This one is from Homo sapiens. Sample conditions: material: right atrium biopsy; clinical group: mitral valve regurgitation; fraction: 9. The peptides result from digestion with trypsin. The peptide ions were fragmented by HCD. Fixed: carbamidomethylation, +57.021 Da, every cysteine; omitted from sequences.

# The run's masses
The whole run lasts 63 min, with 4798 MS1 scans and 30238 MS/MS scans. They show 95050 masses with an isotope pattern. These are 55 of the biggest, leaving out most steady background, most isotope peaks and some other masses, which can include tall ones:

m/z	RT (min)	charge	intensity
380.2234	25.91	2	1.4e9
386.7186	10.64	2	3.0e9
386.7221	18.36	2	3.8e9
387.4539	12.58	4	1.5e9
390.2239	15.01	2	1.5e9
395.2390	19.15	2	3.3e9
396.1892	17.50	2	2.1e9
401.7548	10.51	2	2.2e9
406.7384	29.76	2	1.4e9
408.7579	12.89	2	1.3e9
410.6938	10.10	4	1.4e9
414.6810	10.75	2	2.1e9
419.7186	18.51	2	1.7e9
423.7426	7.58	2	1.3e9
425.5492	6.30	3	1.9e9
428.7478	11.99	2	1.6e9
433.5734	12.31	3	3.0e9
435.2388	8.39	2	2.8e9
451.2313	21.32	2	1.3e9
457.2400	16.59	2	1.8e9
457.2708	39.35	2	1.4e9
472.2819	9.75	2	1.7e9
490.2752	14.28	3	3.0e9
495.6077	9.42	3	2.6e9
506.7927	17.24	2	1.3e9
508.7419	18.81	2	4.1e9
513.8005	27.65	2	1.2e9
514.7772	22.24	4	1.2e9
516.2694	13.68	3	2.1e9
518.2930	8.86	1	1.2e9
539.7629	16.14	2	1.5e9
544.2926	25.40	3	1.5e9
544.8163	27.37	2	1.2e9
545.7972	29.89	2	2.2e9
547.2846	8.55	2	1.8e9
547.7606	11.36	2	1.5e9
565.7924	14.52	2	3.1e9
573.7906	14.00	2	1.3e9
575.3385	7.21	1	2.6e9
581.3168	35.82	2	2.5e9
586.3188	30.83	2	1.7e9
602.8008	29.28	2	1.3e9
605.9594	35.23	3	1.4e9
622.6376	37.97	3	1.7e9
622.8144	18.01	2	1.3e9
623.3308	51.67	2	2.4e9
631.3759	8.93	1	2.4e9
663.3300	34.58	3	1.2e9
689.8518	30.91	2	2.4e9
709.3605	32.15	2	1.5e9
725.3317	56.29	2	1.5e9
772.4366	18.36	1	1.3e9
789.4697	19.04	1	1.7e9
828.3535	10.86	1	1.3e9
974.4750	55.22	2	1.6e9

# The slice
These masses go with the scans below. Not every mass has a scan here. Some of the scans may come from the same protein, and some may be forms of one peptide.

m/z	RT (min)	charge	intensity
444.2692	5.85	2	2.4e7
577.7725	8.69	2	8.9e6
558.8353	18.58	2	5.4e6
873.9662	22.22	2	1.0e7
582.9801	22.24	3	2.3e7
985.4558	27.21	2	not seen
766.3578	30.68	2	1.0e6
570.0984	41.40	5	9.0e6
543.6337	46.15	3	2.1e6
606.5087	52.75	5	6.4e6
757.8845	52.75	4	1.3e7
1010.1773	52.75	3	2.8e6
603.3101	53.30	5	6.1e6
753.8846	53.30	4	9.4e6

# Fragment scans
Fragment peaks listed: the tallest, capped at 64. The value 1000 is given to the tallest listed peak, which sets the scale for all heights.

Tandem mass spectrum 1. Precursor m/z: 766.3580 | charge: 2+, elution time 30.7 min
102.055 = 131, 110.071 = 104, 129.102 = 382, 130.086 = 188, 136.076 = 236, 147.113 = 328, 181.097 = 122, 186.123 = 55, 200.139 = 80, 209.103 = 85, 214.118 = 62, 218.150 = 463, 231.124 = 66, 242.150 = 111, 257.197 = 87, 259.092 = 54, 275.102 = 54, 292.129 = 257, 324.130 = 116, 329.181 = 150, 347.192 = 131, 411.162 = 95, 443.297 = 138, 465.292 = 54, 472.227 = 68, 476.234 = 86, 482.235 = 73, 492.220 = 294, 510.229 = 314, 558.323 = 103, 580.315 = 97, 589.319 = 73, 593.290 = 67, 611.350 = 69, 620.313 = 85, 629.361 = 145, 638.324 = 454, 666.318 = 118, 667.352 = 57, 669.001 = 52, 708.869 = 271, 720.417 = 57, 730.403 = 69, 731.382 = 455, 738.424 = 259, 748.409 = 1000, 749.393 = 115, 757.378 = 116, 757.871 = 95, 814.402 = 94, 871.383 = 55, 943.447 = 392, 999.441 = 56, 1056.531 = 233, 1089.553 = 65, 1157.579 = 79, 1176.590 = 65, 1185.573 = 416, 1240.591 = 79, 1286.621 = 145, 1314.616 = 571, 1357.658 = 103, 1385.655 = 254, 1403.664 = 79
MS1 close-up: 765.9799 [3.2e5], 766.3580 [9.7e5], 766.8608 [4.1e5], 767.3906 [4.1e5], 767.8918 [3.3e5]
Fragment ions: 147.113 is y1, 347.192 is y3, 871.383 is y7, 999.441 is y8, 1240.591 is y10, 292.129 is b2, 129.102 is y1-H2O, 130.086 is y1-NH3, 329.181 is y3-H2O, 593.290 is y5-CH4SO, 1176.590 is y10-CH4SO, 275.102 is b2-NH3, 102.055 is imm E, 136.076 is imm Y
Peptide call: YQIQQVDM(ox)YAEK (prob. 0.70); alternatively YQIQQVDM(ox)YEAK (prob. 0.15)
The peaks leave doubt about the order of one residue pair.
Source protein: Coiled-coil domain-containing protein 141 (CCDC141, Q6ZP82), if the peptide is right

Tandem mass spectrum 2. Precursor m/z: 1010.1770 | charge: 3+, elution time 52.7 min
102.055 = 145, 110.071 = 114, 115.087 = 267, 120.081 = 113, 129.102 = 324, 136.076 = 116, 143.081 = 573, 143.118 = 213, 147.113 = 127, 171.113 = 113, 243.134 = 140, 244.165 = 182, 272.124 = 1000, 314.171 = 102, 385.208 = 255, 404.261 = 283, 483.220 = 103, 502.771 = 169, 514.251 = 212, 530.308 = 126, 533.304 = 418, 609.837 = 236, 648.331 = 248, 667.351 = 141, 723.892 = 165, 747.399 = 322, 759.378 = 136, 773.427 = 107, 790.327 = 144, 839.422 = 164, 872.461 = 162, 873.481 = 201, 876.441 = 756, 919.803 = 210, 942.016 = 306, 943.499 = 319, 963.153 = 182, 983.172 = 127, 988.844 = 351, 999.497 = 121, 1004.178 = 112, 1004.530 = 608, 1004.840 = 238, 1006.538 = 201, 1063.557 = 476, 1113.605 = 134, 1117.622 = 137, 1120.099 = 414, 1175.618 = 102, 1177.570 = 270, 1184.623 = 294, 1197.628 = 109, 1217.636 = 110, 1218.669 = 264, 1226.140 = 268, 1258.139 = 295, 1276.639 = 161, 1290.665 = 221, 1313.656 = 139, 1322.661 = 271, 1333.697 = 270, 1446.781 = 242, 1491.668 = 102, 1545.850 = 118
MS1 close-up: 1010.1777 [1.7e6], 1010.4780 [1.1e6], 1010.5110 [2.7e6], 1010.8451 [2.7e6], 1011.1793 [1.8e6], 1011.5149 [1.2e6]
Fragment ions: 147.113 is y1, 404.261 is y3, 533.304 is y4, 648.331 is y5, 747.399 is y6, 876.441 is y7, 1004.530 is y8, 502.771 is y8++, 1117.622 is y9, 1218.669 is y10, 609.837 is y10++, 1333.697 is y11, 667.351 is y11++, 1446.781 is y12, 723.892 is y12++, 1545.850 is y13, 773.427 is y13++, 873.481 is y15++, 942.016 is y16++, 1006.538 is y17++, 1063.557 is y18++, 1120.099 is y19++, 1184.623 is y20++, 1258.139 is y21++, 1322.661 is y22++, 919.803 is y23+++, 143.081 is b2, 272.124 is b3, 385.208 is b4, 514.251 is b5, 790.327 is b7, 129.102 is y1-H2O, 1175.618 is y20-H2O++, 1226.140 is y21-CH4SO++, 1290.665 is y22-CH4SO++, 1313.656 is y22-H2O++, 115.087 is a2, 988.844 is prec-CH4SO+++, 1004.178 is prec-H2O+++, 243.134 is internal-EL, 314.171 is internal-AEL, 102.055 is imm E, 110.071 is imm H
Peptide call: AAELEM(ox)ELNEHSLVIDTLKEVDETRK (prob. 0.99)
Source protein: Prefoldin subunit 2 (PFDN2, Q9UHV9)

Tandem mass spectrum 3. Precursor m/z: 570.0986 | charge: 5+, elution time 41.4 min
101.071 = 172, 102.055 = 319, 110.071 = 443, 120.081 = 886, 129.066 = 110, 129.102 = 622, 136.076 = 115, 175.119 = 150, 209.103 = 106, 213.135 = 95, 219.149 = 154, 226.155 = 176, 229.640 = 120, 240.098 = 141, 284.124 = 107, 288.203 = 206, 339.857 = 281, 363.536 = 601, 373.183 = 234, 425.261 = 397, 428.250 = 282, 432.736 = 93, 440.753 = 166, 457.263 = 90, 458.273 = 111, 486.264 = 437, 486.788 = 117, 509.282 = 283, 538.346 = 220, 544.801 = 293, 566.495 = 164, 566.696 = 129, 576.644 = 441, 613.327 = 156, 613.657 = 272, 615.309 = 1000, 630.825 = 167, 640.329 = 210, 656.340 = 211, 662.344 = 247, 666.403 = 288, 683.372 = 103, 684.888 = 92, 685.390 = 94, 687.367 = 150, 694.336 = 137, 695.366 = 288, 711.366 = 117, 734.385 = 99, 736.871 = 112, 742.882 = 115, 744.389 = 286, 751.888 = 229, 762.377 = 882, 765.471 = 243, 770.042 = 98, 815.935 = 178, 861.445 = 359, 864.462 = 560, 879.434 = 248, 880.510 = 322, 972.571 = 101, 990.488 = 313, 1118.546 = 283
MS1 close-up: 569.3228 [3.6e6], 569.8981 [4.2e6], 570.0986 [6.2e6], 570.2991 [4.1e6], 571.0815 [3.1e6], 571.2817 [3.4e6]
Fragment ions: 175.119 is y1, 288.203 is y2, 425.261 is y3, 213.135 is y3++, 538.346 is y4, 666.403 is y5, 765.471 is y6, 440.753 is y7++, 509.282 is y8++, 339.857 is y8+++, 544.801 is y9++, 363.536 is y9+++, 630.825 is y11++, 687.367 is y12++, 751.888 is y13++, 815.935 is y14++, 864.462 is y15++, 576.644 is y15+++, 662.344 is y17+++, 695.366 is y18+++, 744.389 is y19+++, 373.183 is b3, 486.264 is b4, 615.309 is b5, 762.377 is b6, 861.445 is b7, 990.488 is b8, 1118.546 is b9, 736.871 is b12++, 879.434 is b15++, 694.336 is b18+++, 770.042 is b20+++, 742.882 is y13-H2O++, 458.273 is a4, 734.385 is a6, 566.495 is prec-NH3^5, 209.103 is internal-AH, 226.155 is internal-PK, 428.250 is internal-KELG, 640.329 is internal-PKELGD, 101.071 is imm Q, 102.055 is imm E, 110.071 is imm H, 120.081 is imm F, 566.696 is prec-NH3^5 iso1
Peptide call: SRELEFVEQPKELGDAHDVQIHLR as its M+1 isotope (prob. 0.99)
Source protein: Coiled-coil domain-containing protein 141 (CCDC141, Q6ZP82)

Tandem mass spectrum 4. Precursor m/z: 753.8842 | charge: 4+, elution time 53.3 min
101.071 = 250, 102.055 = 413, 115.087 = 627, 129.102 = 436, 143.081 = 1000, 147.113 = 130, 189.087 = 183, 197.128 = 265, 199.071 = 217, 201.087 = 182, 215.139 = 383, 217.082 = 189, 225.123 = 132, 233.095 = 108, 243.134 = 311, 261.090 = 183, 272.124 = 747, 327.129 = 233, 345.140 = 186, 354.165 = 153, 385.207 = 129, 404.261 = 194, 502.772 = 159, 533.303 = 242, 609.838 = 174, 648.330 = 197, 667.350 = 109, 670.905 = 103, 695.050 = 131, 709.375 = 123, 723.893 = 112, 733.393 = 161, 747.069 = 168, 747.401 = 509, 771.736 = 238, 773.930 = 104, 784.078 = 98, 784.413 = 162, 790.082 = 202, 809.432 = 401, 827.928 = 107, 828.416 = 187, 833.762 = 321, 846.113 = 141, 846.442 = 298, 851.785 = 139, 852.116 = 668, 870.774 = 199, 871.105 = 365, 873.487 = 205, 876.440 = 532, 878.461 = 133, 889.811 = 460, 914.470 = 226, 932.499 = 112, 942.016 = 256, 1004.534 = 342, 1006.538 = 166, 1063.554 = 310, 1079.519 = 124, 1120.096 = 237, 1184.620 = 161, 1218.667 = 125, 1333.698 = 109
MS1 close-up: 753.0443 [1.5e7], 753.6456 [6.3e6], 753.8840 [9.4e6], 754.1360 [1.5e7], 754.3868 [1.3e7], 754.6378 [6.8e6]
Compared with scan 2, this peptide measures about 16.00 Da lighter. Recurring here: that scan's y11++, y12++, y15++, y16++, y17++, y18++, y19++ and y20++. Shifted by that mass, divided by the ion's charge: scan 2's y23+++ to 914.470.
Fragment ions: 147.113 is y1, 404.261 is y3, 533.303 is y4, 648.330 is y5, 747.401 is y6, 876.440 is y7, 1004.534 is y8, 502.772 is y8++, 1218.667 is y10, 609.838 is y10++, 1333.698 is y11, 667.350 is y11++, 723.893 is y12++, 873.487 is y15++, 942.016 is y16++, 1006.538 is y17++, 1063.554 is y18++, 709.375 is y18+++, 1120.096 is y19++, 747.069 is y19+++, 1184.620 is y20++, 790.082 is y20+++, 833.762 is y21+++, 914.470 is y23+++, 143.081 is b2, 272.124 is b3, 385.207 is b4, 129.102 is y1-H2O, 115.087 is a2, 189.087 is internal-DT-CO, 197.128 is internal-TL-H2O, 199.071 is internal-DT-H2O, 201.087 is internal-AE, 215.139 is internal-TL, 217.082 is internal-DT, 225.123 is internal-EL-H2O, 233.095 is internal-EM-CO, 243.134 is internal-EL, 261.090 is internal-EM, 102.055 is imm E
Peptide call: AAELEMELNEHSLVIDTLKEVDETRK (prob. 0.99)
Source protein: Prefoldin subunit 2 (PFDN2, Q9UHV9)

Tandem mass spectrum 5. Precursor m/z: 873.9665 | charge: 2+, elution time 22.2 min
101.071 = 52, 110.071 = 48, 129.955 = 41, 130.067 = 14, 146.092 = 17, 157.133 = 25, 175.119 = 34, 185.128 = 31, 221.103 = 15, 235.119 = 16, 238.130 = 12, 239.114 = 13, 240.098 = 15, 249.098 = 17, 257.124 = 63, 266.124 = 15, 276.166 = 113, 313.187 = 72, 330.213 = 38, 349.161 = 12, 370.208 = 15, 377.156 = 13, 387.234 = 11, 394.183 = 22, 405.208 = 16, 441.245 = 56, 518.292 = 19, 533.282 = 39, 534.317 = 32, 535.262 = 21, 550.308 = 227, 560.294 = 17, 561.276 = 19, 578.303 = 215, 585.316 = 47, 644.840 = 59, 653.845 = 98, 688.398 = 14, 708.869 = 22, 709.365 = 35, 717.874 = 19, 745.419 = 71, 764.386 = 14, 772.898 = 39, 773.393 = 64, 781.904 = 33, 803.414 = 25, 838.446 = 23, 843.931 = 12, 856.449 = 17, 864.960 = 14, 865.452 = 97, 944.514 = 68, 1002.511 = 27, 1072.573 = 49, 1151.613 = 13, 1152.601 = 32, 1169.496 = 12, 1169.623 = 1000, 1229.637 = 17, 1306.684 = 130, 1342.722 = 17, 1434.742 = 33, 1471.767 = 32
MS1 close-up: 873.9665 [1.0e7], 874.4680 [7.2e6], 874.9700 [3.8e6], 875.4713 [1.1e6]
Fragment ions: 175.119 is y1, 276.166 is y2, 405.208 is y3, 518.292 is y4, 688.398 is y6, 745.419 is y7, 944.514 is y9, 1072.573 is y10, 1169.623 is y11, 585.316 is y11++, 1306.684 is y12, 653.845 is y12++, 1434.742 is y13, 717.874 is y13++, 781.904 is y14++, 838.446 is y15++, 185.128 is b2, 313.187 is b3, 441.245 is b4, 578.303 is b5, 803.414 is b7, 1002.511 is b9, 1229.637 is b12, 1342.722 is b13, 1471.767 is b14, 1151.613 is y11-H2O, 1152.601 is y11-NH3, 644.840 is y12-H2O++, 708.869 is y13-H2O++, 709.365 is y13-NH3++, 772.898 is y14-H2O++, 773.393 is y14-NH3++, 560.294 is b5-H2O, 561.276 is b5-NH3, 856.449 is b8-H2O, 157.133 is a2, 550.308 is a5, 864.960 is prec-H2O++, 865.452 is prec-NH3++, 235.119 is internal-HP, 238.130 is internal-QH-CO, 257.124 is internal-QQ, 266.124 is internal-QH, 370.208 is internal-LQQ, 394.183 is internal-QQH, 101.071 is imm Q, 110.071 is imm H
Peptide call: ALQQHPQAQGGLLETR (prob. 0.99)
Source protein: Coiled-coil domain-containing protein 141 (CCDC141, Q6ZP82)

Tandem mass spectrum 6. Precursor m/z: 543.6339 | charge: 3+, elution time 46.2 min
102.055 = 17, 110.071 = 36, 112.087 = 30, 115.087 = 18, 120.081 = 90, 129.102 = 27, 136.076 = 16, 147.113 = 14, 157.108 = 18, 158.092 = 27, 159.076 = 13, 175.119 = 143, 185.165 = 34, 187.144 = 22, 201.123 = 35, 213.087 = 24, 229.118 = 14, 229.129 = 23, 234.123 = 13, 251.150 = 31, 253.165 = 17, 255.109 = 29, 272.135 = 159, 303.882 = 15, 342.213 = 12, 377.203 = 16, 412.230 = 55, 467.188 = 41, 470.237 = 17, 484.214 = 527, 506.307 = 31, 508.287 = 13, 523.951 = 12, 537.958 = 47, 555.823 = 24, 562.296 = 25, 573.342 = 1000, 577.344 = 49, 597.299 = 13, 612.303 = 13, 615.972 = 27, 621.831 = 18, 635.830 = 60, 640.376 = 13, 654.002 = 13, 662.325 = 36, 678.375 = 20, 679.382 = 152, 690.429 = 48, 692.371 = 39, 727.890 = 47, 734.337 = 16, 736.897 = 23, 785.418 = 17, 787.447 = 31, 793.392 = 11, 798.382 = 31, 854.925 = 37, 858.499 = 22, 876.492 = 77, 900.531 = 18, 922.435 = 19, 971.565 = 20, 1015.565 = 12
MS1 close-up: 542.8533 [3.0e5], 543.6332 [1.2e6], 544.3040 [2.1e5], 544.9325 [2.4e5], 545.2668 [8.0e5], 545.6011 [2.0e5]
Fragment ions: 175.119 is y1, 506.307 is y4, 577.344 is y5, 690.429 is y6, 876.492 is y8, 573.342 is y10++, 679.382 is y12++, 736.897 is y13++, 272.135 is b2, 484.214 is b4, 597.299 is b5, 377.203 is b6++, 470.237 is b8++, 562.296 is b10++, 635.830 is b11++, 692.371 is b12++, 727.890 is b13++, 157.108 is y1-H2O, 158.092 is y1-NH3, 229.129 is y2-NH3, 342.213 is y3-NH3, 1015.565 is y9-NH3, 508.287 is y9-NH3++, 255.109 is b2-NH3, 467.188 is b4-NH3, 793.392 is b7-NH3, 922.435 is b8-NH3, 537.958 is prec-NH3+++, 201.123 is internal-DL-CO, 213.087 is internal-DP, 229.118 is internal-DL, 102.055 is imm E, 112.087 is imm R-NH3, 120.081 is imm F
Peptide call: RDPDLRGELAFLAR (prob. 0.99)
Source protein: Isoform PR72 of Serine/threonine-protein phosphatase 2A regulatory subunit B'' subunit alpha (PPP2R3A, Q06190-2)

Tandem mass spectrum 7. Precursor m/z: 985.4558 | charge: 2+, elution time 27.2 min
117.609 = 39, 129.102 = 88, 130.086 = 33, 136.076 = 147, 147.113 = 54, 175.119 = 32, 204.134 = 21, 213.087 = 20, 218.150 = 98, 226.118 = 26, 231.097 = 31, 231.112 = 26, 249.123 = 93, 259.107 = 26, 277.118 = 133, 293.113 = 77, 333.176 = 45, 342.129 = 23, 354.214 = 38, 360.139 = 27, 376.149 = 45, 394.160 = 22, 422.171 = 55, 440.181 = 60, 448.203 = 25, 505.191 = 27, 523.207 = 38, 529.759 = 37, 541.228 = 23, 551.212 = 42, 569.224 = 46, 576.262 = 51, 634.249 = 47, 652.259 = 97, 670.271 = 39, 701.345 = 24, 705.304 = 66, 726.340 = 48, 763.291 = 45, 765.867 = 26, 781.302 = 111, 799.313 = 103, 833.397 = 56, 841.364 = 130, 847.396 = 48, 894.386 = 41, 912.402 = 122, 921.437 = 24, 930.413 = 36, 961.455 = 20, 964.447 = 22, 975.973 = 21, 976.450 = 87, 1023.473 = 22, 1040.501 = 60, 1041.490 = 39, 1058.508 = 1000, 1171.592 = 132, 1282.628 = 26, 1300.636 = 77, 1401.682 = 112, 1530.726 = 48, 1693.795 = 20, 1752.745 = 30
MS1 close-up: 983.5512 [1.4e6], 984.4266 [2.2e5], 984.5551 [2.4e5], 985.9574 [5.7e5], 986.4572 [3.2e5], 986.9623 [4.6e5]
Fragment ions: 147.113 is y1, 218.150 is y2, 333.176 is y3, 448.203 is y4, 576.262 is y5, 705.304 is y6, 833.397 is y7, 961.455 is y8, 1058.508 is y9, 529.759 is y9++, 1171.592 is y10, 1300.636 is y11, 1401.682 is y12, 701.345 is y12++, 1530.726 is y13, 765.867 is y13++, 1693.795 is y14, 847.396 is y14++, 277.118 is b2, 440.181 is b3, 569.224 is b4, 670.271 is b5, 799.313 is b6, 912.402 is b7, 1752.745 is b14, 129.102 is y1-H2O, 130.086 is y1-NH3, 1040.501 is y9-H2O, 1041.490 is y9-NH3, 1282.628 is y11-H2O, 259.107 is b2-H2O, 422.171 is b3-H2O, 551.212 is b4-H2O, 652.259 is b5-H2O, 781.302 is b6-H2O, 894.386 is b7-H2O, 249.123 is a2, 541.228 is a4, 976.450 is prec-H2O++, 213.087 is internal-ET-H2O, 226.118 is internal-PQ, 231.097 is internal-ET, 293.113 is internal-YE, 342.129 is internal-ETE-H2O, 354.214 is internal-PQK, 360.139 is internal-ETE, 376.149 is internal-YET-H2O, 394.160 is internal-YET, 726.340 is internal-PQKEQD, 136.076 is imm Y
Peptide call: EFYETEIPQKEQDDAK (prob. 0.99)
Source protein: Coiled-coil domain-containing protein 141 (CCDC141, Q6ZP82)

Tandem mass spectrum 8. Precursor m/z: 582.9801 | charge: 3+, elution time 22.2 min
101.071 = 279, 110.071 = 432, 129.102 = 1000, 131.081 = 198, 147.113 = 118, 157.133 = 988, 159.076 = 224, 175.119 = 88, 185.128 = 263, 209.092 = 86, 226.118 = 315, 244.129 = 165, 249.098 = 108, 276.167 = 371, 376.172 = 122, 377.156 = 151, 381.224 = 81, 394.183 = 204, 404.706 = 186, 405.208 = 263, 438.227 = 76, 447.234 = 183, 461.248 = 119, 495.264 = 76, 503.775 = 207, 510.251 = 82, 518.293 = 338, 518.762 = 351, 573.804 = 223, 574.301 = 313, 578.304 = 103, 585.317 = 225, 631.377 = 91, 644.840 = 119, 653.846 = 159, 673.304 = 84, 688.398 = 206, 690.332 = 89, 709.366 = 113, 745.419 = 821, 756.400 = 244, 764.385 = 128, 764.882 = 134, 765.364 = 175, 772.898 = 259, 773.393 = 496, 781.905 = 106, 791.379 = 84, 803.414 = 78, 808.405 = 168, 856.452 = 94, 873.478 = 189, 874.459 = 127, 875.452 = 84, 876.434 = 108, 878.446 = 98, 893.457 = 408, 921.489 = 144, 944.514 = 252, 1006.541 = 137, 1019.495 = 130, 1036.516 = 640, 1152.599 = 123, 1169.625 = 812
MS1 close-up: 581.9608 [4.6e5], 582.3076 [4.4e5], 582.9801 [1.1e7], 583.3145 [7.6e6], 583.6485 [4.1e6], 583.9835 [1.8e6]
Same neutral mass as scan 5, at another charge and at about the same time. Shared peaks include scan 5's y4, y6, y7, y9, y11, y11++, y12++ and y14++.
Fragment ions: 175.119 is y1, 276.167 is y2, 405.208 is y3, 518.293 is y4, 631.377 is y5, 688.398 is y6, 745.419 is y7, 873.478 is y8, 944.514 is y9, 1169.625 is y11, 585.317 is y11++, 653.846 is y12++, 781.905 is y14++, 185.128 is b2, 578.304 is b5, 803.414 is b7, 874.459 is b8, 1152.599 is y11-NH3, 644.840 is y12-H2O++, 709.366 is y13-NH3++, 772.898 is y14-H2O++, 773.393 is y14-NH3++, 157.133 is a2, 226.118 is internal-PQ, 394.183 is internal-QQH, 101.071 is imm Q, 110.071 is imm H
Peptide call: ALQQHPQAQGGLLETR (prob. 0.99)
Source protein: Coiled-coil domain-containing protein 141 (CCDC141, Q6ZP82)

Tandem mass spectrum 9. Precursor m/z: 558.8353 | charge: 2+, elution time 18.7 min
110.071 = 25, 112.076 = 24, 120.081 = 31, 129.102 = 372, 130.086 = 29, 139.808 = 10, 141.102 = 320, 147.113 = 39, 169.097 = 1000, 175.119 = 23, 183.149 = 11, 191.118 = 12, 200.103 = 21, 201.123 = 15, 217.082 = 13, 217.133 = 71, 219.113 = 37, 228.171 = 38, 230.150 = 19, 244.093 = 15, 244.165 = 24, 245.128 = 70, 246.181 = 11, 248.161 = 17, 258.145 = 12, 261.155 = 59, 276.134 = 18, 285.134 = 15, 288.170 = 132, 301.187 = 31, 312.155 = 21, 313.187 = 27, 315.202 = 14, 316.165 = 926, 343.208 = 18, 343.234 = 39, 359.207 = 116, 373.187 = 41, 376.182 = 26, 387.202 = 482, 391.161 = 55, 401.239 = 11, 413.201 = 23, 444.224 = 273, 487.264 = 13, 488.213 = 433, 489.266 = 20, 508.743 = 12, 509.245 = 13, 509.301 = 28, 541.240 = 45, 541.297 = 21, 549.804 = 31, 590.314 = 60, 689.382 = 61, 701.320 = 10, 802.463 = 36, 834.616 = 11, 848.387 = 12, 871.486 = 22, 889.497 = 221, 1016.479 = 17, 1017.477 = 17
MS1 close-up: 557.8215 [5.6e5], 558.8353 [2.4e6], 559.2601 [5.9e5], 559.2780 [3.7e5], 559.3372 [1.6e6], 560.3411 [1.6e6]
Fragment ions: 147.113 is y1, 261.155 is y3, 376.182 is y4, 489.266 is y5, 590.314 is y6, 689.382 is y7, 802.463 is y8, 889.497 is y9, 509.301 is y10++, 228.171 is b2, 315.202 is b3, 129.102 is y1-H2O, 130.086 is y1-NH3, 871.486 is y9-H2O
Peptide call: VKSIVTLDGGK (prob. 0.90)
Source protein: Fatty acid-binding protein, heart (FABP3, P05413)

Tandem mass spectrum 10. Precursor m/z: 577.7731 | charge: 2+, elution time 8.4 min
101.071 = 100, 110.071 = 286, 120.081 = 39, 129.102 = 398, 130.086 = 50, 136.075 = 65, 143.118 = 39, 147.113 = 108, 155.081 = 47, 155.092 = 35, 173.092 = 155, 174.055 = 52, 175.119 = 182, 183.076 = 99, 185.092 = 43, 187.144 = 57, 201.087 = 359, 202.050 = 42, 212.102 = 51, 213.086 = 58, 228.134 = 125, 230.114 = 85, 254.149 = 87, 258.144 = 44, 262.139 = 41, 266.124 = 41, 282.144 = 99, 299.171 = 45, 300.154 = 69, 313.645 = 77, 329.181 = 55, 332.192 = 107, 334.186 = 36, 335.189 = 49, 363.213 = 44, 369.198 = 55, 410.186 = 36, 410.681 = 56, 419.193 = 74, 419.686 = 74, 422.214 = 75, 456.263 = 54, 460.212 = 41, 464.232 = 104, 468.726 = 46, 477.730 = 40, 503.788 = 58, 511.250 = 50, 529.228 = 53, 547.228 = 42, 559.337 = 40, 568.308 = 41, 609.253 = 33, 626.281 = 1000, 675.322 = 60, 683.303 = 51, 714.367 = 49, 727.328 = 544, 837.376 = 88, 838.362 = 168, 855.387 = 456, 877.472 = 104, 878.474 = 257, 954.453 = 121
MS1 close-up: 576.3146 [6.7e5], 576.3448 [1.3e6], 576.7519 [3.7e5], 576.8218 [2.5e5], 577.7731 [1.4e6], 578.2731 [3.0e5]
Fragment ions: 175.119 is y1, 369.198 is y3, 529.228 is y4, 626.281 is y5, 313.645 is y5++, 727.328 is y6, 855.387 is y7, 954.453 is y8, 477.730 is y8++, 201.087 is b2, 300.154 is b3, 609.253 is y5-NH3, 837.376 is y7-H2O, 838.362 is y7-NH3, 419.193 is y7-H2O++, 419.686 is y7-NH3++, 468.726 is y8-H2O++, 183.076 is b2-H2O, 282.144 is b3-H2O, 511.250 is b5-H2O, 173.092 is a2, 212.102 is internal-QT-H2O, 228.134 is internal-VQ, 230.114 is internal-QT, 299.171 is internal-AVQ, 329.181 is internal-VQT, 101.071 is imm Q, 110.071 is imm H
Peptide call: EAVQTPCGHR (prob. 0.99)
Source protein: TNF receptor-associated factor 6 (TRAF6, Q9Y4K3)

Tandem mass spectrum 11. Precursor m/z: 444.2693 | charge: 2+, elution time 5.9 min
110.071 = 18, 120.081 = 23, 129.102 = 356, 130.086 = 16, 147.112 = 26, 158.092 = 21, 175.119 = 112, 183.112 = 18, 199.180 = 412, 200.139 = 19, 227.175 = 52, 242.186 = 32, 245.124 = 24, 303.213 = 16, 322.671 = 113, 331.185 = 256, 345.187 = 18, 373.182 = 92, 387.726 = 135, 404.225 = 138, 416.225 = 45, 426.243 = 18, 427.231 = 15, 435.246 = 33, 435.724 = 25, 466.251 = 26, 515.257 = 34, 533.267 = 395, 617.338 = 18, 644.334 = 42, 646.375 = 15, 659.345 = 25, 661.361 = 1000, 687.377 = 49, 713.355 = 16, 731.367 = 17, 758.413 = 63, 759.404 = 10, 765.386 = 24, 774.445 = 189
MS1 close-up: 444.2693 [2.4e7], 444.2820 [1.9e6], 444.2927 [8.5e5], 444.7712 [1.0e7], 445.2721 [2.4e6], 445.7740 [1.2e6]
Fragment ions: 175.119 is y1, 404.225 is y3, 533.267 is y4, 661.361 is y5, 331.185 is y5++, 774.445 is y6, 387.726 is y6++, 227.175 is b2, 158.092 is y1-NH3, 515.257 is y4-H2O, 644.334 is y5-NH3, 322.671 is y5-NH3++, 199.180 is a2, 242.186 is internal-IK
Peptide call: IIKETQR (prob. 0.99)
Source protein: Ubiquitin-conjugating enzyme E2 N (UBE2N, P61088) (or a close relative)

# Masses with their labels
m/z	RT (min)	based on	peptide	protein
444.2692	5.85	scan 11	IIKETQR	UBE2N (or a close relative)
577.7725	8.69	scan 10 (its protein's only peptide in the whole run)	EAVQTPCGHR	TRAF6 (rests on one peptide)
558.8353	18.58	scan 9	VKSIVTLDGGK	FABP3
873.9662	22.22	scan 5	ALQQHPQAQGGLLETR	CCDC141
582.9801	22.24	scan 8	ALQQHPQAQGGLLETR	CCDC141
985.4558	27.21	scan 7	EFYETEIPQKEQDDAK	CCDC141
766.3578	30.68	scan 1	YQIQQVDM(ox)YAEK (uncertain)	CCDC141, if the peptide is right
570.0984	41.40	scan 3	SRELEFVEQPKELGDAHDVQIHLR as its M+1 isotope	CCDC141
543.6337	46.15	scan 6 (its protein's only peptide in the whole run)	RDPDLRGELAFLAR	PPP2R3A (rests on one peptide)
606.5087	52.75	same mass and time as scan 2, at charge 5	AAELEM(ox)ELNEHSLVIDTLKEVDETRK	PFDN2
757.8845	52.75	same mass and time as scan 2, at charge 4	AAELEM(ox)ELNEHSLVIDTLKEVDETRK	PFDN2
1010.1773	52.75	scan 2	AAELEM(ox)ELNEHSLVIDTLKEVDETRK	PFDN2
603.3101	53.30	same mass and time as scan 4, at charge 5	AAELEMELNEHSLVIDTLKEVDETRK	PFDN2
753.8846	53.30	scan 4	AAELEMELNEHSLVIDTLKEVDETRK	PFDN2

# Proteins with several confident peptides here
- Scans 3, 5, 7 and 8: 3 peptides of Coiled-coil domain-containing protein 141 (CCDC141, Q6ZP82). These scans cover residues 583-598, 805-828 and 1331-1346 of its 1530 residues. Scan 1 may belong here too.